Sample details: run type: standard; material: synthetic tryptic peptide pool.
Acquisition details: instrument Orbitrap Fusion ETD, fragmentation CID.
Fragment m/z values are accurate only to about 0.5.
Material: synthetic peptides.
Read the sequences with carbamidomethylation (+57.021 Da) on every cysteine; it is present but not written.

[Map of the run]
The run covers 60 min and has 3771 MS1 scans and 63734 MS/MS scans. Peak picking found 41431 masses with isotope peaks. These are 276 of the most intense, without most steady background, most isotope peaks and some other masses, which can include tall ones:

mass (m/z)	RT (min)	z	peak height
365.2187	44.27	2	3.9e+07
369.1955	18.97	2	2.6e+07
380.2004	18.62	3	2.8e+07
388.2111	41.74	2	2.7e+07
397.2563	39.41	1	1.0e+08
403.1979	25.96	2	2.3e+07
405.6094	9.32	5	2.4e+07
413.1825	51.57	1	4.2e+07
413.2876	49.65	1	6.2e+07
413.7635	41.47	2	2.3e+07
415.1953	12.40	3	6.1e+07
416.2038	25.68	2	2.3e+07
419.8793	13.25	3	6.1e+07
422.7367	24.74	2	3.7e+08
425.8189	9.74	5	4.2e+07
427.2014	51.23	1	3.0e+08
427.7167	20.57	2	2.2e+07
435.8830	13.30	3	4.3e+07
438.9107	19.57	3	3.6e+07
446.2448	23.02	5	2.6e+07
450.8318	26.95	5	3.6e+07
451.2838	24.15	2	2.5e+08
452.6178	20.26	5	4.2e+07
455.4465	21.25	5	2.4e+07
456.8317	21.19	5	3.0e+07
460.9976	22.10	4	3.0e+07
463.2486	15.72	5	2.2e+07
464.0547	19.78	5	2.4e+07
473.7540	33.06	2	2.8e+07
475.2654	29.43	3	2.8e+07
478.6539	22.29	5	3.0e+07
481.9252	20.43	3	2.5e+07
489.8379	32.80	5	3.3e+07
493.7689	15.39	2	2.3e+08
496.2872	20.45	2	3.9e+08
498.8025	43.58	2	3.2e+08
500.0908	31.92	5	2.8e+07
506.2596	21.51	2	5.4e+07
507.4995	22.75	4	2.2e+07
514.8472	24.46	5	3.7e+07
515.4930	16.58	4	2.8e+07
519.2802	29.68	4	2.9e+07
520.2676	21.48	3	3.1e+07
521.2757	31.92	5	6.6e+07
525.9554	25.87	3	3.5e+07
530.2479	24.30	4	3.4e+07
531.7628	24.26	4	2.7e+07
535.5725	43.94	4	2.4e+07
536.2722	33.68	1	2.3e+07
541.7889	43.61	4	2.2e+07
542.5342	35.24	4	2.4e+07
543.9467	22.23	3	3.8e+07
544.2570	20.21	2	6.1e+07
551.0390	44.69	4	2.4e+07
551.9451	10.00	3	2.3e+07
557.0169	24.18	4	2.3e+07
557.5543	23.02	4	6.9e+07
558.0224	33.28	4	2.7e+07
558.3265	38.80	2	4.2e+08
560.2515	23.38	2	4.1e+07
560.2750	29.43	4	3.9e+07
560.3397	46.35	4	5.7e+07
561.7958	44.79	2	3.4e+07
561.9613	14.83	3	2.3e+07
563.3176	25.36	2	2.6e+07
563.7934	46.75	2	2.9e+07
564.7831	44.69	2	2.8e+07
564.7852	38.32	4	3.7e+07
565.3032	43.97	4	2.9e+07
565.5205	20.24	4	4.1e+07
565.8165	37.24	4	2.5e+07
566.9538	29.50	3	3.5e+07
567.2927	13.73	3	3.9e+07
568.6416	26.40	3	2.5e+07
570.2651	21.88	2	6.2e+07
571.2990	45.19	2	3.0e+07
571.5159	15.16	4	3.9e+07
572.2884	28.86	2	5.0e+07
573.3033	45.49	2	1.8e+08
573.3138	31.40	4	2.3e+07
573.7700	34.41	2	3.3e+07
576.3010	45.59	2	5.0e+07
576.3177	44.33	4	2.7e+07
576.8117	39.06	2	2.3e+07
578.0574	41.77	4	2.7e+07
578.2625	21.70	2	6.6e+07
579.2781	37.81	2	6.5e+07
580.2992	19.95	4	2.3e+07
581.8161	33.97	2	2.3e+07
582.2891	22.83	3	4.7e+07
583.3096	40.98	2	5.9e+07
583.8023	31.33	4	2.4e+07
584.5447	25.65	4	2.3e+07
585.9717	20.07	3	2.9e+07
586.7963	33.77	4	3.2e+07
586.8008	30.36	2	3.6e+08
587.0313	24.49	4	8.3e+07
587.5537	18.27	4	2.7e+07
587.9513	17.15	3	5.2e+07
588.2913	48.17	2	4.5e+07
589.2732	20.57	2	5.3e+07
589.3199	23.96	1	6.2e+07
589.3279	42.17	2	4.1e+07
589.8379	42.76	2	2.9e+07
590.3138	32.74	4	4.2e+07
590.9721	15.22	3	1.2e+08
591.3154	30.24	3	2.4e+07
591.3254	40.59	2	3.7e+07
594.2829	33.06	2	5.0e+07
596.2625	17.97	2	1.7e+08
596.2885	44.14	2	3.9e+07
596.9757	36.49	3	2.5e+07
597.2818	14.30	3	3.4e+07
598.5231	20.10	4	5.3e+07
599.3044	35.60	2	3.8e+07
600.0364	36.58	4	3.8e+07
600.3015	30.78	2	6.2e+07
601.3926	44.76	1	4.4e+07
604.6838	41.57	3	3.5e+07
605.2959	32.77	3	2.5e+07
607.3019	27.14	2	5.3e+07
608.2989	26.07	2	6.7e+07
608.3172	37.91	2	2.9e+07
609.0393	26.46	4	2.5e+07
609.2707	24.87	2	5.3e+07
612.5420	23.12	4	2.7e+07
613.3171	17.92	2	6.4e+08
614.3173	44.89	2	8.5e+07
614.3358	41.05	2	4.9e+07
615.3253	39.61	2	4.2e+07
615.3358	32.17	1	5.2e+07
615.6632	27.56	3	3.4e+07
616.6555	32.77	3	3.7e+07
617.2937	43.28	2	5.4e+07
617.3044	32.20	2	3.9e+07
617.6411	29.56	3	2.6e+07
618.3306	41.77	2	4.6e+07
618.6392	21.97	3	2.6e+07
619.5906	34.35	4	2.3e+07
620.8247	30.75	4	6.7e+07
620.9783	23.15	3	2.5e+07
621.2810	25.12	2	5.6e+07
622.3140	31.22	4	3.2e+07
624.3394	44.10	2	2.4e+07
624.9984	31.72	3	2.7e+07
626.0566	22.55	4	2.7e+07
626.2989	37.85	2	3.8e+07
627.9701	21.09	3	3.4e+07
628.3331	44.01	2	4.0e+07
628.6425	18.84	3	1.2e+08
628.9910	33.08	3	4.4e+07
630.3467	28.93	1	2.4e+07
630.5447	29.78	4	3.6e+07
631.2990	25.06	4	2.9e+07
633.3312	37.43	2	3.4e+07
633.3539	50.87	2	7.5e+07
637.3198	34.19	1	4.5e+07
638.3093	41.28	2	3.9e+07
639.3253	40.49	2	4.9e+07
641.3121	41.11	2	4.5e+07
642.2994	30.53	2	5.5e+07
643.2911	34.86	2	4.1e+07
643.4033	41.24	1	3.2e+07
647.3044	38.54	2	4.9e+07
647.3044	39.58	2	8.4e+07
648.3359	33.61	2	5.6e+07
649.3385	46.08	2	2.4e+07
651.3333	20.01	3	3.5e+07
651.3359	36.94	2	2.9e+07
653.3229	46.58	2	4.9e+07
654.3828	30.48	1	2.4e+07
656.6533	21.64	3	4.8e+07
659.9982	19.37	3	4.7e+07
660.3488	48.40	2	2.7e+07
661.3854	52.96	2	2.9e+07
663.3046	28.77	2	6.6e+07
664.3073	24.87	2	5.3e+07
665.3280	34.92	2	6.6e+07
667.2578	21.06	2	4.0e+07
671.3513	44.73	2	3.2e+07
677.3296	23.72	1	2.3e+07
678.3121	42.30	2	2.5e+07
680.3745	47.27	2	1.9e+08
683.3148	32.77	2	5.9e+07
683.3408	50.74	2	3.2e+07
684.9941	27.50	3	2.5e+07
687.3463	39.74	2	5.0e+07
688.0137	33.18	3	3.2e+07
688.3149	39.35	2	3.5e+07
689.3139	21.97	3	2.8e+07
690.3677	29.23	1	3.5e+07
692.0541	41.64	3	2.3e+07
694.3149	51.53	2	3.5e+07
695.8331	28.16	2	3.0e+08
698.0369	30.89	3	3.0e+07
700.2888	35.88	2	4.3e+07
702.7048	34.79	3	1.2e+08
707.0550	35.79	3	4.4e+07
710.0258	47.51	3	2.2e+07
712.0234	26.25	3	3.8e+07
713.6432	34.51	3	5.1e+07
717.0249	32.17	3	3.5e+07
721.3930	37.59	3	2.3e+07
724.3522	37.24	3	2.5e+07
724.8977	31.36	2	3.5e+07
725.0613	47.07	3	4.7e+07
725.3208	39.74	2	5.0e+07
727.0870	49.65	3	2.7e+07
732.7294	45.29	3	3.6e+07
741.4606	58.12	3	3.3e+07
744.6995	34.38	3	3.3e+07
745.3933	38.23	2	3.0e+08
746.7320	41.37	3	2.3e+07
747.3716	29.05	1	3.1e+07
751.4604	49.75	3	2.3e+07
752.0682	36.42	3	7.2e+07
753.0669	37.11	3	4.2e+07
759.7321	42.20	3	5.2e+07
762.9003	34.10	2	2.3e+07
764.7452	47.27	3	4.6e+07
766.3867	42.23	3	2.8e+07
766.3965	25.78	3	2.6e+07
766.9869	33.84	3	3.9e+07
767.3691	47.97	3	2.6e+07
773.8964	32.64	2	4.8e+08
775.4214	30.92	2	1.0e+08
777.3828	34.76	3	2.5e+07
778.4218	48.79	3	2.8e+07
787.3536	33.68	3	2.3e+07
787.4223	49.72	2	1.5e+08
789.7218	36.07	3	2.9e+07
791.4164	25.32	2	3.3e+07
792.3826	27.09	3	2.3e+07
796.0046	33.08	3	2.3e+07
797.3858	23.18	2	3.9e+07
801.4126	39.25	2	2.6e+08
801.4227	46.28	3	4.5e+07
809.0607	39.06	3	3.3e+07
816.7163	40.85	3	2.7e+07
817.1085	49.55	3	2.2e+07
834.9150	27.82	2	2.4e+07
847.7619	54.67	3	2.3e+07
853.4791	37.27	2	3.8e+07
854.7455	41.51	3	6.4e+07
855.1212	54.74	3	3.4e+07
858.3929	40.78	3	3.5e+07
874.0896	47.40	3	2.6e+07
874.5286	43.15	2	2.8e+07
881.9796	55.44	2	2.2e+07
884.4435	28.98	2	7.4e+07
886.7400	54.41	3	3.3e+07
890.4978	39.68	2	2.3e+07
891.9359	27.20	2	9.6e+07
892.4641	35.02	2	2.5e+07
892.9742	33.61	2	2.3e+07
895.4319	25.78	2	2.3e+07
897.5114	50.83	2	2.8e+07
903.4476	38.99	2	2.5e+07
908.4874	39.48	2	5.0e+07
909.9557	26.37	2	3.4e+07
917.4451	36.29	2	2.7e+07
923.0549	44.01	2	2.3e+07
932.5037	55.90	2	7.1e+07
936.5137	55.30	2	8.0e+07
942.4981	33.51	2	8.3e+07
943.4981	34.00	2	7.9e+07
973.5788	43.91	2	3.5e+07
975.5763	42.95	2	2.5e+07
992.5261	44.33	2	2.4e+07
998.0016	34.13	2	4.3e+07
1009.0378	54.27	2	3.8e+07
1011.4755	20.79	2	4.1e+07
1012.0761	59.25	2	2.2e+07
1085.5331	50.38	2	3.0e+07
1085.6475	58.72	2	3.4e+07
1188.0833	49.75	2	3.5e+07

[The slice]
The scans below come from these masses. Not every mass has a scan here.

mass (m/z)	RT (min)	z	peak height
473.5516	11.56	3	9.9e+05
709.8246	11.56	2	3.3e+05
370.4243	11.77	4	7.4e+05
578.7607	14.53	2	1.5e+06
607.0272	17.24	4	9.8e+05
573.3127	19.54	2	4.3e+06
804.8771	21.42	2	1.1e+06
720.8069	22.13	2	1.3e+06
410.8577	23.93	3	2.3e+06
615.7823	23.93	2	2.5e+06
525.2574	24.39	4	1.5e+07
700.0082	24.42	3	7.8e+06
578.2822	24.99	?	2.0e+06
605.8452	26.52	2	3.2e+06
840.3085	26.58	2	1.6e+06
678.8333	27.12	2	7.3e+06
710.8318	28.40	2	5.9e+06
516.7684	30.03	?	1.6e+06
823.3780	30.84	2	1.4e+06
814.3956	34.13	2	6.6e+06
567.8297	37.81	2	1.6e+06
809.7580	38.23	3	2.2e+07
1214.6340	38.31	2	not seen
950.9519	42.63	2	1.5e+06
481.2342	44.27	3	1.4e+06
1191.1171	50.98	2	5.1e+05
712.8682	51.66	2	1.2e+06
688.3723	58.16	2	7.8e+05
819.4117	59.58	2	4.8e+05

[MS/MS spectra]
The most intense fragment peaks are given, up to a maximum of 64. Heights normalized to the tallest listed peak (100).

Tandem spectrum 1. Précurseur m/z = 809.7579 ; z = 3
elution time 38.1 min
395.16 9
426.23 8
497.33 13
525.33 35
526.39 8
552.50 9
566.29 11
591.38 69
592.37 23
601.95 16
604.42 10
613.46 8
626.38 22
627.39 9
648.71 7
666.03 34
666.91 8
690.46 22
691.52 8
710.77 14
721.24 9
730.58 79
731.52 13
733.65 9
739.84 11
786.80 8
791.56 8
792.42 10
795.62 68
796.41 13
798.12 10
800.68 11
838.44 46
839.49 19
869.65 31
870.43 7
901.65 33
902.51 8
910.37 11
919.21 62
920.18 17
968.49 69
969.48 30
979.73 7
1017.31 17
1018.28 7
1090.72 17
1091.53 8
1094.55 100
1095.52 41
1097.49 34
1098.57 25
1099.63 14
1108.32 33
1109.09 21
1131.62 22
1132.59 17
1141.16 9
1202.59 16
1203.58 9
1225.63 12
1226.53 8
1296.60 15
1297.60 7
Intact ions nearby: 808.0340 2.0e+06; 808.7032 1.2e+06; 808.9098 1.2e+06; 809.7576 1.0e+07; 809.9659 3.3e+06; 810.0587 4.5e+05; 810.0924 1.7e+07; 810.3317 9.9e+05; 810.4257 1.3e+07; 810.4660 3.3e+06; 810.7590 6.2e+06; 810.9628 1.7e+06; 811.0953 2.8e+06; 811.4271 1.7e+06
Assigned peaks: 395.16 y3 | 591.38 y5 | 690.46 y6 | 968.49 y8 | 1097.49 y9 | 1225.63 y10 | 613.46 y10++ | 1296.60 y11 | 648.71 y11++ | 795.62 y14++ | 901.65 y16++ | 979.73 y17++ | 1108.32 y19++ | 626.38 b5 | 838.44 b7 | 1131.62 b10 | 566.29 b10++ | 1202.59 b11 | 601.95 b11++ | 666.03 b12++ | 730.58 b13++ | 869.65 b15++ | 919.21 b16++ | 1017.31 b18++ | 1090.72 b19++ | 1141.16 b20++ | 604.42 y10-H2O++ | 592.37 y5 isotope | 627.39 b5 isotope | 691.52 y6 isotope | 839.49 b7 isotope | 969.48 y8 isotope | 1098.57 y9 isotope | 1132.59 b10 isotope | 1203.58 b11 isotope | 1226.53 y10 isotope | 1297.60 y11 isotope
Top candidate: VIEQRPDPPVAQEYDVPVFTK [0.99]

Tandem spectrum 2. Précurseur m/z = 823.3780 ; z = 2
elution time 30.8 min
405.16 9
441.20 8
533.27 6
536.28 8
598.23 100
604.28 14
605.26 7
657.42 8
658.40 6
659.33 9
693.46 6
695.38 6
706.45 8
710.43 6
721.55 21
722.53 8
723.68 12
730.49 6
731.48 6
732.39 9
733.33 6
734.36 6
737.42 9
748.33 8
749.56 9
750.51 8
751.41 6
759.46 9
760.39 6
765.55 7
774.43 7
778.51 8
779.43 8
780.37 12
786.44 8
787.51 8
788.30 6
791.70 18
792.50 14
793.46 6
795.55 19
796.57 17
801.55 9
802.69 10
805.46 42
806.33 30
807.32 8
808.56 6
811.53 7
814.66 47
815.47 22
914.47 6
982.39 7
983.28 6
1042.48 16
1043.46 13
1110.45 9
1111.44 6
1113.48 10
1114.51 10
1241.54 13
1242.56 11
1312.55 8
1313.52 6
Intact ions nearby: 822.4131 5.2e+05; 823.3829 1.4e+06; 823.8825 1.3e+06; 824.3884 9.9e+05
Assigned peaks: 405.16 y4 | 533.27 y5 | 604.28 y6 | 732.39 y7 | 982.39 y9 | 1110.45 y10 | 706.45 y13++ | 536.28 b5 | 751.41 b7 | 914.47 b8 | 1042.48 b9 | 1113.48 b10 | 1241.54 b11 | 1312.55 b12 | 721.55 b13++ | 734.36 b7-NH3 | 814.66 p-H2O++ | 1043.46 b9 isotope | 1111.44 y10 isotope | 1242.56 b11 isotope | 1313.52 b12 isotope
Top candidate: SFMAVKSYQAQAEGE [0.99]

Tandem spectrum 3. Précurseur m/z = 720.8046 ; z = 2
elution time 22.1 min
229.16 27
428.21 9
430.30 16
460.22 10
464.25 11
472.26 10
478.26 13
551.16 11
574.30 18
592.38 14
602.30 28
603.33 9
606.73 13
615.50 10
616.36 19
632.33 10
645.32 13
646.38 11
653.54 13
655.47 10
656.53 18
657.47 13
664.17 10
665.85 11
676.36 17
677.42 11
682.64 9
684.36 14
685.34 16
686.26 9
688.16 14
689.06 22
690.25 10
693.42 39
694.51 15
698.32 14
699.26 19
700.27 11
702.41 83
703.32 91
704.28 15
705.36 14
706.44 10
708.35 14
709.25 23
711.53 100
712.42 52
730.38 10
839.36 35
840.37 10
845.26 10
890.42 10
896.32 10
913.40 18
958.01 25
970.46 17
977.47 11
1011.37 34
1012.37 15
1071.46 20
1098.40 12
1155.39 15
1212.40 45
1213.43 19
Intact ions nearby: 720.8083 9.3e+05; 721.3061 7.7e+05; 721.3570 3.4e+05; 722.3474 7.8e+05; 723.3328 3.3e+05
Assigned peaks: 229.16 y2 | 430.30 y5 | 602.30 y7 | 730.38 y8 | 890.42 y9 | 977.47 y10 | 464.25 b4 | 551.16 b5 | 839.36 b7 | 896.32 b8 | 1011.37 b9 | 1098.40 b10 | 1155.39 b11 | 1212.40 b12 | 693.42 b6-H2O | 711.53 p-H2O++ | 603.33 y7 isotope | 694.51 b6-H2O isotope | 840.37 b7 isotope | 1012.37 b9 isotope | 1213.43 b12 isotope
Top candidate: YGKDSCQGDSGGPL [0.99]

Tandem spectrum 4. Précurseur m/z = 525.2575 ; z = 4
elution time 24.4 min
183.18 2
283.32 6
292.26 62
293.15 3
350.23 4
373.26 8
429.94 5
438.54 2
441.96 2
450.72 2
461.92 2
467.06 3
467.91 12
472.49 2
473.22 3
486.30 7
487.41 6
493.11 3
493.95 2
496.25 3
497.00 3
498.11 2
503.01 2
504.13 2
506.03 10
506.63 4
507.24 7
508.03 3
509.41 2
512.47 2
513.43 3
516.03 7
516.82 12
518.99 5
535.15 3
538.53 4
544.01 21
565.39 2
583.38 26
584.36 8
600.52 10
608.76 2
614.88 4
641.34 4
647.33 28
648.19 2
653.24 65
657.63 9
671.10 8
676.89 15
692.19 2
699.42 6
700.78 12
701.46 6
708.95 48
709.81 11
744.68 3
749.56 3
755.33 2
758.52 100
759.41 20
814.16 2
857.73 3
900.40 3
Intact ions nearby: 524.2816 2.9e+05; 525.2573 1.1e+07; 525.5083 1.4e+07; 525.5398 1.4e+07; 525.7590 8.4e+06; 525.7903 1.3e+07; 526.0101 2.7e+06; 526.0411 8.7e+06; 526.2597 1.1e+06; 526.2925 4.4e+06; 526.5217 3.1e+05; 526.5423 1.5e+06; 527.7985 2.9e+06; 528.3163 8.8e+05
Assigned peaks: 373.26 y3 | 486.30 y4 | 583.38 y5 | 292.26 y5++ | 708.95 b14++ | 758.52 b15++ | 516.82 y15-H2O+++ | 506.03 b10-H2O++ or b15+++ | 584.36 y5 isotope
Top candidate: SSDKDGDSVHTASEVPLTPR [0.90]

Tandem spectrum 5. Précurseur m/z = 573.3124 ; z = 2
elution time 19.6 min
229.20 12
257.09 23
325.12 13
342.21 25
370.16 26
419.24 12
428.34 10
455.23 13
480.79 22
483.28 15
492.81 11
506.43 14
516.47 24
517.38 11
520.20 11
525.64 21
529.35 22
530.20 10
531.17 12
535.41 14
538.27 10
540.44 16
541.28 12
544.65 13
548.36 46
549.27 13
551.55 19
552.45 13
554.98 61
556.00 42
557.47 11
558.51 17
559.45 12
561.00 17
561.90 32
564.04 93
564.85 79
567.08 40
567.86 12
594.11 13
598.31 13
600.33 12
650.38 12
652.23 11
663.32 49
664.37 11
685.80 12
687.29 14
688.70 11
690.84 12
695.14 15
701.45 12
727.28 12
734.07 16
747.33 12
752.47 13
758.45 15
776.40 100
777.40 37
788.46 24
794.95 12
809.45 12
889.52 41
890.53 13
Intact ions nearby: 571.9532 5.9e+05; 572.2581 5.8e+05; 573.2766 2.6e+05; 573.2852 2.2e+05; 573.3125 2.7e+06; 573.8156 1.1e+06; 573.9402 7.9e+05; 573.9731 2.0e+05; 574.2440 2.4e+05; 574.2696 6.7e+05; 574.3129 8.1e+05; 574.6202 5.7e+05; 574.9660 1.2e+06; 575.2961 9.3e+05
Assigned peaks: 419.24 y4 | 548.36 y5 | 663.32 y6 | 776.40 y7 | 889.52 y8 | 480.79 y9++ | 516.47 y10++ | 257.09 b3 | 370.16 b4 | 483.28 b5 | 598.31 b6 | 727.28 b7 | 229.20 a3 | 342.21 a4 | 564.04 p-H2O++ | 549.27 y5 isotope | 664.37 y6 isotope | 777.40 y7 isotope | 890.53 y8 isotope
Top candidate: NAAILDESGKK [0.99]

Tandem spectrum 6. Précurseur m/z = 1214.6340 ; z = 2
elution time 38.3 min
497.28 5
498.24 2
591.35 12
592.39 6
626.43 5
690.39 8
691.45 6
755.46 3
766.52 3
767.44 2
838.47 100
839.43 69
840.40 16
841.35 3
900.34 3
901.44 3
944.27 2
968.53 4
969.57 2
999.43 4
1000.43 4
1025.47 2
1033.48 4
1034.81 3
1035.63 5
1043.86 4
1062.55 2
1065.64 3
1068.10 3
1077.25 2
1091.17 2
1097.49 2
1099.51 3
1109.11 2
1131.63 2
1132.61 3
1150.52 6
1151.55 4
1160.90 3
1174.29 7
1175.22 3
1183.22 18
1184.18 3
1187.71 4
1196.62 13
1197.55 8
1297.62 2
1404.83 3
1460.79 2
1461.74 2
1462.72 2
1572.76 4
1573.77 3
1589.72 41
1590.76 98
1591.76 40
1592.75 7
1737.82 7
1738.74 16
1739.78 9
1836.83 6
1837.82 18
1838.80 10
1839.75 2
Compared with scan 1, this peptide measures about 1.00 Da heavier. Shared peaks include that scan's b5, b7, b10, y5, y6, y8 and y9.
Assigned peaks: 591.35 y5 | 690.39 y6 | 968.53 y8 | 1097.49 y9 | 1297.62 y11 | 1590.76 y14 | 626.43 b5 | 838.47 b7 | 1131.63 b10 | 1460.79 b13 | 1738.74 b15 | 1837.82 b16 | 1572.76 y14-H2O | 592.39 y5 isotope | 839.43 b7 isotope | 969.57 y8 isotope | 1461.74 b13 isotope | 1591.76 y14 isotope | 1739.78 b15 isotope | 1838.80 b16 isotope
Top candidate: VIEQRPDPPVAQ(+0.98)EYDVPVFTK [0.75]; VIEQRPDPPVAQEYDVPVFTK as its M+1 isotope [0.10]
Either deamidation, or the instrument picked a heavier isotope.

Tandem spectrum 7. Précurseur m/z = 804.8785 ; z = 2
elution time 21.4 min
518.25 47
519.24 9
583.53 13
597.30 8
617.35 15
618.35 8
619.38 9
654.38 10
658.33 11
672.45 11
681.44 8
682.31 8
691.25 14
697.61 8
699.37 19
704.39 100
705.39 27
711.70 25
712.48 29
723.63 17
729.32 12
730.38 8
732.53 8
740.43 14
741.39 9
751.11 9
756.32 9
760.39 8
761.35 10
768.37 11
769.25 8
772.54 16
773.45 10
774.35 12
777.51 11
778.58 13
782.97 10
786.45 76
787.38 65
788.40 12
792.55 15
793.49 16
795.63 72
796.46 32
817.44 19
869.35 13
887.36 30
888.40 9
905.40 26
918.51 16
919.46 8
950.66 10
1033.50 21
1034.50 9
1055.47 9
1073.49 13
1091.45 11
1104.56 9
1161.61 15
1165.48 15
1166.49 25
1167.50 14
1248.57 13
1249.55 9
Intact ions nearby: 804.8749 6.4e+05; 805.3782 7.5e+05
Assigned peaks: 518.25 y4 | 617.35 y5 | 704.39 y6 | 817.44 y7 | 918.51 y8 | 1033.50 y9 | 1104.56 y10 | 1161.61 y11 | 1248.57 y12 | 761.35 y15++ | 691.25 b8 | 905.40 b10 | 1091.45 b12 | 774.35 b9-H2O | 887.36 b10-H2O | 1073.49 b12-H2O | 795.63 p-H2O++ | 519.24 y4 isotope | 618.35 y5 isotope | 705.39 y6 isotope | 888.40 b10-H2O isotope | 919.46 y8 isotope | 1034.50 y9 isotope | 1249.55 y12 isotope
Top candidate: SGSESGADTISVNQTR [0.99]

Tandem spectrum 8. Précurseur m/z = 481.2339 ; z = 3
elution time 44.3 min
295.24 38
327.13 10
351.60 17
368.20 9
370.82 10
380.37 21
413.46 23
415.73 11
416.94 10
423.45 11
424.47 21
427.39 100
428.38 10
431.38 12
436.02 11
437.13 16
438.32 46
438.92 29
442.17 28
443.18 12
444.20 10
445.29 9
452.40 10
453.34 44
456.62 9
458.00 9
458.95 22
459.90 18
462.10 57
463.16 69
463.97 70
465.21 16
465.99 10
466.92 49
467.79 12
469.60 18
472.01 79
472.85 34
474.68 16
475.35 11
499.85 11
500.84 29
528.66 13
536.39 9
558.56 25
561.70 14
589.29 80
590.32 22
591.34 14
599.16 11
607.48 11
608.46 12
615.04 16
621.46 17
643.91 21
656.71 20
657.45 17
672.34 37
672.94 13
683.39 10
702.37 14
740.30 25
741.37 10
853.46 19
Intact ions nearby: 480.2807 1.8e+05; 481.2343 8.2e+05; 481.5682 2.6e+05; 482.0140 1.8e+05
Assigned peaks: 327.13 y4 | 442.17 y5 | 589.29 y6 | 295.24 y6++ | 702.37 y7 | 351.60 y7++ | 380.37 y8++ | 536.39 b5 | 683.39 b6 | 740.30 b7 | 370.82 b7++ | 853.46 b8 | 427.39 b8++ | 500.84 b9++ | 558.56 b10++ | 590.32 y6 isotope | 741.37 b7 isotope
Top candidate: THPSIFGIFDGHGG [0.99]

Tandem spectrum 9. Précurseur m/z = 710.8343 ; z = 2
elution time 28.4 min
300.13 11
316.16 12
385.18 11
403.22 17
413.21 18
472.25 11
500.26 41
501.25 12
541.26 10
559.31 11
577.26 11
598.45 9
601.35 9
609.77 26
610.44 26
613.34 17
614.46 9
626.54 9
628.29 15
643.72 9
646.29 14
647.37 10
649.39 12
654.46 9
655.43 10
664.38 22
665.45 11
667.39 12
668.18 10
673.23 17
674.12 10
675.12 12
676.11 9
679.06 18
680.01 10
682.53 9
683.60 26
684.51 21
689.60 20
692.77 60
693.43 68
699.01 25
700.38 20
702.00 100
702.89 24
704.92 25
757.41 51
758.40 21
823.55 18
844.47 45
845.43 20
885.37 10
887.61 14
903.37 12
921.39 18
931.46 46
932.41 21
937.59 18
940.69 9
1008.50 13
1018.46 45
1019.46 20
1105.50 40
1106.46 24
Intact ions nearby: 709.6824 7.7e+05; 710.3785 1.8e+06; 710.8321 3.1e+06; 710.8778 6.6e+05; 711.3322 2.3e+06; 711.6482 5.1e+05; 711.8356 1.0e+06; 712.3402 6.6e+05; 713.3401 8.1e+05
Assigned peaks: 300.13 y3 | 413.21 y4 | 500.26 y5 | 613.34 y6 | 700.38 y7 | 757.41 y8 | 844.47 y9 | 931.46 y10 | 1018.46 y11 | 1105.50 y12 | 609.77 y13++ | 667.39 y14++ | 316.16 b3 | 403.22 b4 | 577.26 b6 | 664.38 b7 | 921.39 b10 | 1008.50 b11 | 385.18 b4-H2O | 472.25 b5-H2O | 559.31 b6-H2O | 646.29 b7-H2O | 903.37 b10-H2O | 702.00 p-H2O++ | 501.25 y5 isotope | 665.45 b7 isotope | 758.40 y8 isotope | 845.43 y9 isotope | 932.41 y10 isotope | 1019.46 y11 isotope | 1106.46 y12 isotope
Top candidate: SDLSSSSGSLSLSHG [0.99]

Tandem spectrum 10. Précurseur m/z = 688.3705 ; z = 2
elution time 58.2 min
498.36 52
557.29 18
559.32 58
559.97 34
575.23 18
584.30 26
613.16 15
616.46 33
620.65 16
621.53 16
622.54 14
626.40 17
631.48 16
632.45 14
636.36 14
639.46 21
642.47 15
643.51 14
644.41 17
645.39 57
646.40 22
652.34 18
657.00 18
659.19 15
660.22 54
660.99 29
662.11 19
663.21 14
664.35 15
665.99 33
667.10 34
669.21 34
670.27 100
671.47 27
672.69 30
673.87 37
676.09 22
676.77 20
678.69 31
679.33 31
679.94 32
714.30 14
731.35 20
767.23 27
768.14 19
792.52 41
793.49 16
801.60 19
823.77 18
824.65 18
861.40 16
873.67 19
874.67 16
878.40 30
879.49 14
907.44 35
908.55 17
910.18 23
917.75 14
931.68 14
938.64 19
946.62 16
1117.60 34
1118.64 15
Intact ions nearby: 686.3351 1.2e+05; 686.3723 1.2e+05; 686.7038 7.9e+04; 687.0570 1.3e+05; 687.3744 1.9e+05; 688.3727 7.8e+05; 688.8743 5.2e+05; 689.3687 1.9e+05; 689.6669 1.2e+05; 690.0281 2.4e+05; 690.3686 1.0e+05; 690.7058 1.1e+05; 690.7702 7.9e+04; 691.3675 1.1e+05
Assigned peaks: 498.36 y4 | 645.39 y5 | 792.52 y6 | 907.44 y7 | 1117.60 y9 | 559.32 y9++ | 616.46 y10++ | 584.30 b6 | 731.35 b7 | 878.40 b8 | 714.30 b7-NH3 | 861.40 b8-NH3 | 679.33 p-H2O++ | 646.40 y5 isotope | 793.49 y6 isotope | 879.49 b8 isotope | 908.55 y7 isotope | 1118.64 y9 isotope
Top candidate: SGNPLDFFPILR [0.99]

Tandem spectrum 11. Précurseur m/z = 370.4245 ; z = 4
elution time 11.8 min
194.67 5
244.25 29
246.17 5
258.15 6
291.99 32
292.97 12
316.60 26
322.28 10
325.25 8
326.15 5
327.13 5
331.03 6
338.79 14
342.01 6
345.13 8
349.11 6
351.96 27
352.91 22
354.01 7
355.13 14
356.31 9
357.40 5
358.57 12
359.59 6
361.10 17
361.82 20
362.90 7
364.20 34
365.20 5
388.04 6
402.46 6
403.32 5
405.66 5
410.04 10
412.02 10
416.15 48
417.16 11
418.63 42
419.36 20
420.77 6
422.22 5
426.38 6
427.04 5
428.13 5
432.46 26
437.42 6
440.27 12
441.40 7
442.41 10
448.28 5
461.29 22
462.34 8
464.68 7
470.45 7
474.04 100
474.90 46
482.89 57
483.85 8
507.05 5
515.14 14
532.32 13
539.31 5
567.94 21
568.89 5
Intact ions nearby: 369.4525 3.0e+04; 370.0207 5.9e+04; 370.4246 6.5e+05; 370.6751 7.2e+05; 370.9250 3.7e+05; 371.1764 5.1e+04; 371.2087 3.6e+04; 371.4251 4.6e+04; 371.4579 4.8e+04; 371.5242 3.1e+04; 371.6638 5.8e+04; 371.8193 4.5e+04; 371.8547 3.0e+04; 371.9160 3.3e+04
Assigned peaks: 246.17 y2 | 440.27 y4 | 539.31 y5 | 338.79 y6++ | 418.63 y7++ | 482.89 y8++ | 532.32 y9++ | 567.94 y10++ | 432.46 y11+++ | 345.13 b3 | 416.15 b4 | 515.14 b5 | 322.28 b6++ or y8+++ | 417.16 b4 isotope
Top candidate: PSCAVQCHVGHAR [0.99]

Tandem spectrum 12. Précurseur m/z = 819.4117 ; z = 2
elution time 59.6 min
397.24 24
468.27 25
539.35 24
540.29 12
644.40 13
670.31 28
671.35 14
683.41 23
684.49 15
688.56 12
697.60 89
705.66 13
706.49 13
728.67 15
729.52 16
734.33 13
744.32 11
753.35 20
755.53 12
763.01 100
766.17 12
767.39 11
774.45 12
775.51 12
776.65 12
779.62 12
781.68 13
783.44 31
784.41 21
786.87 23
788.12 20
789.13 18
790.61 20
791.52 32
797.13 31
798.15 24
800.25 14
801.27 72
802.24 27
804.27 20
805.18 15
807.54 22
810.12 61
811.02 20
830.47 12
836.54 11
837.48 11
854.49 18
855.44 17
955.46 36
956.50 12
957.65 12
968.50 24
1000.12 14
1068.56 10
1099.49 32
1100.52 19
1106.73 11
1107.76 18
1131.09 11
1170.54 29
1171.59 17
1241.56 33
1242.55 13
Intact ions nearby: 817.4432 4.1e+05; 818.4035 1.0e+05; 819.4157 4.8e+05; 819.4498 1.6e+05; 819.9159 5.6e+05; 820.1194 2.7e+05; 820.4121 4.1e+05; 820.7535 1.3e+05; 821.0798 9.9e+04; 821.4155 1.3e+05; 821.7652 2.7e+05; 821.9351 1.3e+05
Assigned peaks: 397.24 y3 | 468.27 y4 | 539.35 y5 | 670.31 y6 | 783.44 y7 | 854.49 y8 | 955.46 y9 | 1068.56 y10 | 697.60 y13++ | 683.41 b6 | 968.50 b9 | 1099.49 b10 | 1170.54 b11 | 1241.56 b12 | 837.48 y8-NH3 or b8-H2O | 810.12 p-H2O++ | 671.35 y6 isotope | 956.50 y9 isotope | 1100.52 b10 isotope | 1171.59 b11 isotope | 1242.55 b12 isotope
Top candidate: DEPLDITALMAAIQH [0.99]

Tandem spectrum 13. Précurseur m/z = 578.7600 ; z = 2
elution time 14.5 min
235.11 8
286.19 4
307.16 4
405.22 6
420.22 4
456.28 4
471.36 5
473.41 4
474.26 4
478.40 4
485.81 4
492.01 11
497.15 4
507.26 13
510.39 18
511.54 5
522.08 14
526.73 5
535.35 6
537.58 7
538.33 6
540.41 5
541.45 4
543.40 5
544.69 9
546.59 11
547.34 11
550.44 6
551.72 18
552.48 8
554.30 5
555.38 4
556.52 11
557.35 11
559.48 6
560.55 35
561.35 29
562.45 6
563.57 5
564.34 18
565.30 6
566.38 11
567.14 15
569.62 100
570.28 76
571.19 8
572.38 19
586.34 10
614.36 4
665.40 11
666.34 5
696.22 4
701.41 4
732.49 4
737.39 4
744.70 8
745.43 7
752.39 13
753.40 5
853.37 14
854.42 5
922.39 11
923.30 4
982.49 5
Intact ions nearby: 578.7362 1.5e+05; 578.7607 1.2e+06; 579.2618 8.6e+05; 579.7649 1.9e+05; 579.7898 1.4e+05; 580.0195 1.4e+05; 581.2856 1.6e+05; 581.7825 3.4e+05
Assigned peaks: 307.16 y2 | 420.22 y3 | 507.26 y4 | 564.34 y5 | 665.40 y6 | 752.39 y7 | 853.37 y8 | 982.49 y9 | 535.35 y10++ | 405.22 b4 | 737.39 b8 | 547.34 y5-NH3 | 286.19 b3-H2O | 474.26 b5-H2O | 492.01 y9++ or b5 | 569.62 p-H2O++ | 666.34 y6 isotope | 753.40 y7 isotope | 854.42 y8 isotope
Top candidate: SSETSTGSLCK [0.99]

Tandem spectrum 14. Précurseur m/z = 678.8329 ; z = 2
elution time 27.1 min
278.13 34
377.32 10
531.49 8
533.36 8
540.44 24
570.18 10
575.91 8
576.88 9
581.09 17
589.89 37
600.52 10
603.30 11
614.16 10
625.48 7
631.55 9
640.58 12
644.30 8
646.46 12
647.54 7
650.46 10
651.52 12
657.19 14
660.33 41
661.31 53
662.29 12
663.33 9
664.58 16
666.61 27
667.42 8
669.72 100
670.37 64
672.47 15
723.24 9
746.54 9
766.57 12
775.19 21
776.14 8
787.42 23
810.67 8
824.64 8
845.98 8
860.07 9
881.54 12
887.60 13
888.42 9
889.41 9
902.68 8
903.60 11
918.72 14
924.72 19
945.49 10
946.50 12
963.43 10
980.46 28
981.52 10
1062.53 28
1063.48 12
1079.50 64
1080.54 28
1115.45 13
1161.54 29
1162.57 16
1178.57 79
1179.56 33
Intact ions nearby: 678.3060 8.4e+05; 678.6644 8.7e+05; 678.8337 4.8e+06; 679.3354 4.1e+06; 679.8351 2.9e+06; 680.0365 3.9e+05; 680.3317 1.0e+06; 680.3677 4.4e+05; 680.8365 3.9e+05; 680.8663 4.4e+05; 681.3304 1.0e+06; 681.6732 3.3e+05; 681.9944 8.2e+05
Assigned peaks: 278.13 y2 | 787.42 y7 | 1115.45 y10 | 570.18 b5 | 657.19 b6 | 980.46 b9 | 1079.50 b10 | 1178.57 b11 | 589.89 b11++ | 963.43 b9-NH3 | 1062.53 b10-NH3 | 1161.54 b11-NH3 | 669.72 p-H2O++ | 981.52 b9 isotope | 1063.48 b10-NH3 isotope | 1080.54 b10 isotope | 1162.57 b11-NH3 isotope | 1179.56 b11 isotope
Top candidate: QINTLSHGEVVC [0.99]

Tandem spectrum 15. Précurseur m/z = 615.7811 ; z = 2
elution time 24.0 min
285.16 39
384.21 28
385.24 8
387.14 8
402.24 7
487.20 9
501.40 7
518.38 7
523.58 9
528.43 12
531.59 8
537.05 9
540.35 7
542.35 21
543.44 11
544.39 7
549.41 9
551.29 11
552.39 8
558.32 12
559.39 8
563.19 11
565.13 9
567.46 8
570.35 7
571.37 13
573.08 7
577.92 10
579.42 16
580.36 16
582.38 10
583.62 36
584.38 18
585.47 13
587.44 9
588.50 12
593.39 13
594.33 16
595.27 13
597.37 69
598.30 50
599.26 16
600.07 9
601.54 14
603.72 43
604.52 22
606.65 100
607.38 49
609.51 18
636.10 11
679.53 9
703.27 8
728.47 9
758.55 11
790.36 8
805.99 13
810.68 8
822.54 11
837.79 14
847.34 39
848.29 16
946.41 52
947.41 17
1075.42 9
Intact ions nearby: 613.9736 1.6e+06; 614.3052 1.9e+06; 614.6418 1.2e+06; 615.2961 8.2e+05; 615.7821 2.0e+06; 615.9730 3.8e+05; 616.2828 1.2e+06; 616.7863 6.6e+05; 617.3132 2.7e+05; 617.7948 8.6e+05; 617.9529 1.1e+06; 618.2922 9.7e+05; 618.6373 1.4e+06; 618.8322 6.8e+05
Assigned peaks: 703.27 y6 | 790.36 y7 | 847.34 y8 | 946.41 y9 | 542.35 y10++ | 285.16 b2 | 384.21 b3 | 1075.42 b10 | 606.65 p-H2O++ | 385.24 b3 isotope | 848.29 y8 isotope | 947.41 y9 isotope
Top candidate: FHVGSAESM(+15.99)LH [0.99]

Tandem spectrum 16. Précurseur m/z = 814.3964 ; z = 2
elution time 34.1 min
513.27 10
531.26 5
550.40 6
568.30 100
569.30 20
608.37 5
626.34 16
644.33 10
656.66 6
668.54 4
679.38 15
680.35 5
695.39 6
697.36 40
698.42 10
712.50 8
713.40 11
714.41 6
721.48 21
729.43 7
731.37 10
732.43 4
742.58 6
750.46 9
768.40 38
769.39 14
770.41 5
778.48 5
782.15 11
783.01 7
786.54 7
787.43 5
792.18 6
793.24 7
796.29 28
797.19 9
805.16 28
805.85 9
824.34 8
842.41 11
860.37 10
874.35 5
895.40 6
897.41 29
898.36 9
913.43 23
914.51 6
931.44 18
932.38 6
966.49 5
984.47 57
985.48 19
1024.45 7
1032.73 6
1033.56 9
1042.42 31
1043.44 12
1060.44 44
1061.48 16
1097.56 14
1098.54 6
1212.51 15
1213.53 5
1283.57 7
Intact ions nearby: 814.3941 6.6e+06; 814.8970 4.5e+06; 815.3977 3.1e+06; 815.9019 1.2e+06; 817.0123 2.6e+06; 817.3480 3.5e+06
Assigned peaks: 568.30 y5 | 697.36 y6 | 768.40 y7 | 897.41 y8 | 984.47 y9 | 1097.56 y10 | 1212.51 y11 | 1283.57 y12 | 721.48 y14++ | 531.26 b6 | 644.33 b7 | 731.37 b8 | 860.37 b9 | 931.44 b10 | 1060.44 b11 | 679.38 y6-H2O | 750.46 y7-H2O | 966.49 y9-H2O | 513.27 b6-H2O | 626.34 b7-H2O | 713.40 b8-H2O | 842.41 b9-H2O | 913.43 b10-H2O | 1042.42 b11-H2O | 569.30 y5 isotope | 698.42 y6 isotope | 714.41 b8-H2O isotope | 732.43 b8 isotope | 769.39 y7 isotope | 898.36 y8 isotope | 914.51 b10-H2O isotope | 932.38 b10 isotope | 985.48 y9 isotope | 1043.44 b11-H2O isotope | 1061.48 b11 isotope | 1098.54 y10 isotope | 1213.53 y11 isotope
Top candidate: SVSAADLSEAEPTLTH [0.99]

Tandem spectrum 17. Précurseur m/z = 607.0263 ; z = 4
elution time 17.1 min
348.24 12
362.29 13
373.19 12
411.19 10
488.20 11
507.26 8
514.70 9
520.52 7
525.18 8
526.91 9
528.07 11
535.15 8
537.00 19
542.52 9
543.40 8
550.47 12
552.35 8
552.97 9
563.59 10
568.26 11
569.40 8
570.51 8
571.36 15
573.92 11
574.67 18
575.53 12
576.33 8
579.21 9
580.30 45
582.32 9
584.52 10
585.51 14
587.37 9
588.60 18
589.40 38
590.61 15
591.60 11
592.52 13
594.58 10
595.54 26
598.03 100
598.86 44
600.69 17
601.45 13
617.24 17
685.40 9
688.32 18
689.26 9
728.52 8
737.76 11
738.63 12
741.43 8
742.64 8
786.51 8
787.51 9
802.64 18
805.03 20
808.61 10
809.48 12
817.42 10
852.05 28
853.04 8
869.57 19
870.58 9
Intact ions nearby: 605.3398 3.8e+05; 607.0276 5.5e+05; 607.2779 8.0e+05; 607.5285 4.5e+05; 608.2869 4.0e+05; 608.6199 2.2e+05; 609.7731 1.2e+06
Assigned peaks: 373.19 y3 | 488.20 y4 | 617.24 y5 | 688.32 y6 | 817.42 y7 | 574.67 y10++ | 808.61 y14++ | 852.05 y15++ | 805.03 b14++ | 869.57 b15++ | 580.30 b15+++ | 689.26 y6 isotope
Top candidate: LEHM(+15.99)PVSNQKPDTDEAEDPEK [0.99]

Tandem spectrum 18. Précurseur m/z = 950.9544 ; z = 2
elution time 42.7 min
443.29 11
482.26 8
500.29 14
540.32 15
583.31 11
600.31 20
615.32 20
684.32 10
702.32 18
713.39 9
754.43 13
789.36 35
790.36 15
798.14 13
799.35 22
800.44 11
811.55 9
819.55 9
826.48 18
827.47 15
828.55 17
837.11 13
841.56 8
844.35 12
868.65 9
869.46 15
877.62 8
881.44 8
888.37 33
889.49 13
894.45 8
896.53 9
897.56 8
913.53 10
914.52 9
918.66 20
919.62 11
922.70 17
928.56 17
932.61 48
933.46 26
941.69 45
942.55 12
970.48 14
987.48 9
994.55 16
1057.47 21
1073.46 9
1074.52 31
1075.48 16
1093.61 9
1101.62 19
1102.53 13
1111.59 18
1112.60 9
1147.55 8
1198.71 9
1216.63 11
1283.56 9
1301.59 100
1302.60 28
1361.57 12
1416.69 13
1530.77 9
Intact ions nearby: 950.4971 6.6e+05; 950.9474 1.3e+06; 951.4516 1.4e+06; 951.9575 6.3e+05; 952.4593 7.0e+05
Assigned peaks: 540.32 y5 | 754.43 y7 | 869.46 y8 | 970.48 y9 | 1057.47 y10 | 1301.59 y12 | 1416.69 y13 | 1530.77 y14 | 894.45 y17++ | 600.31 b6 | 844.35 b8 | 1147.55 b11 | 1361.57 b13 | 583.31 b6-NH3 | 826.48 b8-H2O | 941.69 p-H2O++ | 1302.60 y12 isotope
Top candidate: LGAENDPFSTDTLSSHPL [0.99]

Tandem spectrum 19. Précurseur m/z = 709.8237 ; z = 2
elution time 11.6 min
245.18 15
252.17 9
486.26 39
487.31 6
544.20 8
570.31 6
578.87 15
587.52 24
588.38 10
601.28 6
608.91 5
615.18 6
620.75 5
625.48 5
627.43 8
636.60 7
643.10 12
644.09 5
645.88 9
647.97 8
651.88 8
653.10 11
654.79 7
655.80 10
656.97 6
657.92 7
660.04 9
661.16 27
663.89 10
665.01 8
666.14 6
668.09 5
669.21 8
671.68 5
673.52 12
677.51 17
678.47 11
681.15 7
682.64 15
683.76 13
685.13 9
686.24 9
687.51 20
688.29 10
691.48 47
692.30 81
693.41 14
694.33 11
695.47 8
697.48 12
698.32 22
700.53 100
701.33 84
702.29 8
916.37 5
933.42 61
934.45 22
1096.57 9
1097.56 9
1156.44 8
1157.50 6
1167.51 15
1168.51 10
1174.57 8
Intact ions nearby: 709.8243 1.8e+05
Assigned peaks: 245.18 y2 | 486.26 y5 | 601.28 y6 | 698.32 y7 | 1096.57 y11 | 1167.51 y12 | 653.10 y13++ | 252.17 b2 | 933.42 b9 | 1174.57 b12 | 916.37 b9-NH3 | 1156.44 b12-H2O | 700.53 p-H2O++ | 487.31 y5 isotope | 934.45 b9 isotope | 1168.51 y12 isotope
Top candidate: NHAGGQRPDPGSPE [0.99]

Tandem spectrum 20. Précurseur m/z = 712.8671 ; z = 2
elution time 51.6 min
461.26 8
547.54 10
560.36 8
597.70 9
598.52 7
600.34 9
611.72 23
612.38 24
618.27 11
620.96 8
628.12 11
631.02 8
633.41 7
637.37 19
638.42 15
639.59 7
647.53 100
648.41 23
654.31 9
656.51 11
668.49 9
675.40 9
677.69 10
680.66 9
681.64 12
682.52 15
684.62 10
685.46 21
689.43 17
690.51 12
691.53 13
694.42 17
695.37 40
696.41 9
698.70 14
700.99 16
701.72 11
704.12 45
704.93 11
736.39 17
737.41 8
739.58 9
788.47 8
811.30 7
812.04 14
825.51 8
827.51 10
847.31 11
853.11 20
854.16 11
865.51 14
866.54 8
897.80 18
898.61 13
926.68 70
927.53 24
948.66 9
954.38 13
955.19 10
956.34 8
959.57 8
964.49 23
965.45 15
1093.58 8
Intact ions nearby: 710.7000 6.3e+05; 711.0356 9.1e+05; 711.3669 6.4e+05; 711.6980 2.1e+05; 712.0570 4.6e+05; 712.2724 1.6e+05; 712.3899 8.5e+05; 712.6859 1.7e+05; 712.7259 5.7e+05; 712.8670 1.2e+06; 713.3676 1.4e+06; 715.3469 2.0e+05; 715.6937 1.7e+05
Assigned peaks: 461.26 y4 | 560.36 y5 | 689.43 y6 | 788.47 y7 | 637.37 b6 | 736.39 b7 | 865.51 b8 | 964.49 b9 | 1093.58 b10 | 647.53 b12++ | 704.12 p-H2O++ | 737.41 b7 isotope | 866.54 b8 isotope | 965.45 b9 isotope
Top candidate: HLSDAIVEVEEAL [0.99]

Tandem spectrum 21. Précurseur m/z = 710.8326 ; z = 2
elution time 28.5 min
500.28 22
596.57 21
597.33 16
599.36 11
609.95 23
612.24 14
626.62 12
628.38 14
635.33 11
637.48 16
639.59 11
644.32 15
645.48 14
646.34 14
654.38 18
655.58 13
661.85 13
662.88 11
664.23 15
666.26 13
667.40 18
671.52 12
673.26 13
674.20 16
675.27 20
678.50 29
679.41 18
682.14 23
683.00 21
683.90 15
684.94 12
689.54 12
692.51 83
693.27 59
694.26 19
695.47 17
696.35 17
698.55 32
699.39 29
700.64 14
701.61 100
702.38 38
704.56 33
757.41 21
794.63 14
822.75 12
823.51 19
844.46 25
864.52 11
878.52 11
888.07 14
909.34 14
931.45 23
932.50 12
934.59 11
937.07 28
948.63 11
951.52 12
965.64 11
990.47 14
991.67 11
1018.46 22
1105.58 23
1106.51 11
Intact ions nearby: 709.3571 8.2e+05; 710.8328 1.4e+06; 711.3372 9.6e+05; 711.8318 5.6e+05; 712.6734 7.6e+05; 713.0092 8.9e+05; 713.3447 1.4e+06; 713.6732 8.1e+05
The same precursor as scan 9 and at about the same time. Recurring here: scan 9's b7, y5, y8, y9, y10, y11, y12 and y13++.
Assigned peaks: 500.28 y5 | 757.41 y8 | 844.46 y9 | 931.45 y10 | 1018.46 y11 | 1105.58 y12 | 609.95 y13++ | 664.23 b7 | 990.47 b11-H2O | 701.61 p-H2O++ | 932.50 y10 isotope | 991.67 b11-H2O isotope | 1106.51 y12 isotope
Top candidate: SDLSSSSGSLSLSHG [0.98]

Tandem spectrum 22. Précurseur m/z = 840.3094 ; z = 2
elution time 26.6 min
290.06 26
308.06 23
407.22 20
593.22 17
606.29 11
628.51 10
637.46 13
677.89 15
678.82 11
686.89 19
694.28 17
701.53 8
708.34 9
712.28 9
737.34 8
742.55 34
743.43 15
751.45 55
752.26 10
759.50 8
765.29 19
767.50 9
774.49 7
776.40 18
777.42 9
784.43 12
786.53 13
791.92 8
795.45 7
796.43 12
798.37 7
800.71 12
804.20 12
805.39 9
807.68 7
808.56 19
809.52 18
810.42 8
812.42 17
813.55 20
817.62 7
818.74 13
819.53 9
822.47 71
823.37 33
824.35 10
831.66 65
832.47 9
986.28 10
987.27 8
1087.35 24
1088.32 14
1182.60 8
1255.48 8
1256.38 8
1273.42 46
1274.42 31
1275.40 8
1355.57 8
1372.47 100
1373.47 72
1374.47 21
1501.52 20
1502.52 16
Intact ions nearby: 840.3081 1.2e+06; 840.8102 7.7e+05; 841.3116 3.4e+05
Assigned peaks: 308.06 y2 | 407.22 y3 | 593.22 y4 | 694.28 y5 | 986.28 b8 | 1087.35 b9 | 1273.42 b10 | 1372.47 b11 | 686.89 b11++ | 1501.52 b12 | 751.45 b12++ | 290.06 y2-H2O | 774.49 y12-H2O++ | 1255.48 b10-H2O | 1355.57 b11-NH3 | 831.66 p-H2O++ | 987.27 b8 isotope | 1088.32 b9 isotope | 1274.42 b10 isotope | 1373.47 b11 isotope | 1502.52 b12 isotope
Top candidate: NTCNHDEDTWVEC [0.99]

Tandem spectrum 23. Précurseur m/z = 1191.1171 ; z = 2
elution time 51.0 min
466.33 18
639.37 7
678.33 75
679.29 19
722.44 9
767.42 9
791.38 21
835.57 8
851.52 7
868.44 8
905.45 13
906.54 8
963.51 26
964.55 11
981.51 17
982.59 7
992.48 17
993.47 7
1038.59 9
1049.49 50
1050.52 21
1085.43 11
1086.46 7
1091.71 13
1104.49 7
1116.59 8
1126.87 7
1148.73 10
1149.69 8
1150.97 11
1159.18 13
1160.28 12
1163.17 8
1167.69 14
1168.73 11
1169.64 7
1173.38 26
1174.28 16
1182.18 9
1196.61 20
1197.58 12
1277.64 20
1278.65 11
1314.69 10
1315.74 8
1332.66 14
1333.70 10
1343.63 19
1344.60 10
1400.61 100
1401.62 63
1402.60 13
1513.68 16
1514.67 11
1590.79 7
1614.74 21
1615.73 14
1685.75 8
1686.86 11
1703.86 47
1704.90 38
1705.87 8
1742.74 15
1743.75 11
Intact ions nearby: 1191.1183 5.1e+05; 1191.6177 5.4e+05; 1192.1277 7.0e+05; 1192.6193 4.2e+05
Assigned peaks: 466.33 y3 | 678.33 y5 | 791.38 y6 | 905.45 y7 | 992.48 y8 | 1049.49 y9 | 1196.61 y10 | 1343.63 y11 | 1400.61 y12 | 1513.68 y13 | 1614.74 y14 | 1742.74 y15 | 639.37 b6 | 767.42 b7 | 868.44 b8 | 981.51 b9 | 1038.59 b10 | 1332.66 b12 | 1590.79 b15 | 1703.86 b16 | 851.52 b8-NH3 | 963.51 b9-H2O | 1167.69 b11-H2O | 1314.69 b12-H2O | 1686.86 b16-NH3 | 1182.18 p-H2O++ | 679.29 y5 isotope | 906.54 y7 isotope | 982.59 b9 isotope | 993.47 y8 isotope | 1050.52 y9 isotope | 1168.73 b11-H2O isotope | 1197.58 y10 isotope | 1315.74 b12-H2O isotope | 1333.70 b12 isotope | 1344.60 y11 isotope | 1401.62 y12 isotope | 1514.67 y13 isotope | 1615.73 y14 isotope | 1704.90 b16 isotope | 1743.75 y15 isotope
Top candidate: VQNAIIQTIGFFGSNLPDYQR [0.99]

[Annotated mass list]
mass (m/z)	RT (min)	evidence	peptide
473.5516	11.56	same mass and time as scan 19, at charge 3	NHAGGQRPDPGSPE
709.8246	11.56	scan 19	NHAGGQRPDPGSPE
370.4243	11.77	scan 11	PSCAVQCHVGHAR
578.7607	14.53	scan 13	SSETSTGSLCK
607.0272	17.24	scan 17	LEHM(+15.99)PVSNQKPDTDEAEDPEK
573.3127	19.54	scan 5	NAAILDESGKK
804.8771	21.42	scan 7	SGSESGADTISVNQTR
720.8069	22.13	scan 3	YGKDSCQGDSGGPL
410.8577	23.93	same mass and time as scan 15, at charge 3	FHVGSAESM(+15.99)LH
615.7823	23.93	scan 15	FHVGSAESM(+15.99)LH
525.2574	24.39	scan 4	SSDKDGDSVHTASEVPLTPR
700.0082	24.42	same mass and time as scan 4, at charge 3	SSDKDGDSVHTASEVPLTPR
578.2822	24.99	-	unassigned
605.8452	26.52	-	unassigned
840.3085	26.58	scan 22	NTCNHDEDTWVEC
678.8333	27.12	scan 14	QINTLSHGEVVC
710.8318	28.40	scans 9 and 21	SDLSSSSGSLSLSHG
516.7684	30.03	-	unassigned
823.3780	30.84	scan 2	SFMAVKSYQAQAEGE
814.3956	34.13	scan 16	SVSAADLSEAEPTLTH
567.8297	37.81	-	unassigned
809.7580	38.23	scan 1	VIEQRPDPPVAQEYDVPVFTK
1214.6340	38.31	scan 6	VIEQRPDPPVAQ(+0.98)EYDVPVFTK (uncertain)
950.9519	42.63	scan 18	LGAENDPFSTDTLSSHPL
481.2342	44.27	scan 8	THPSIFGIFDGHGG
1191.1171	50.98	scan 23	VQNAIIQTIGFFGSNLPDYQR
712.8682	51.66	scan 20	HLSDAIVEVEEAL
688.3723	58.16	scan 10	SGNPLDFFPILR
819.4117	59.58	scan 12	DEPLDITALMAAIQH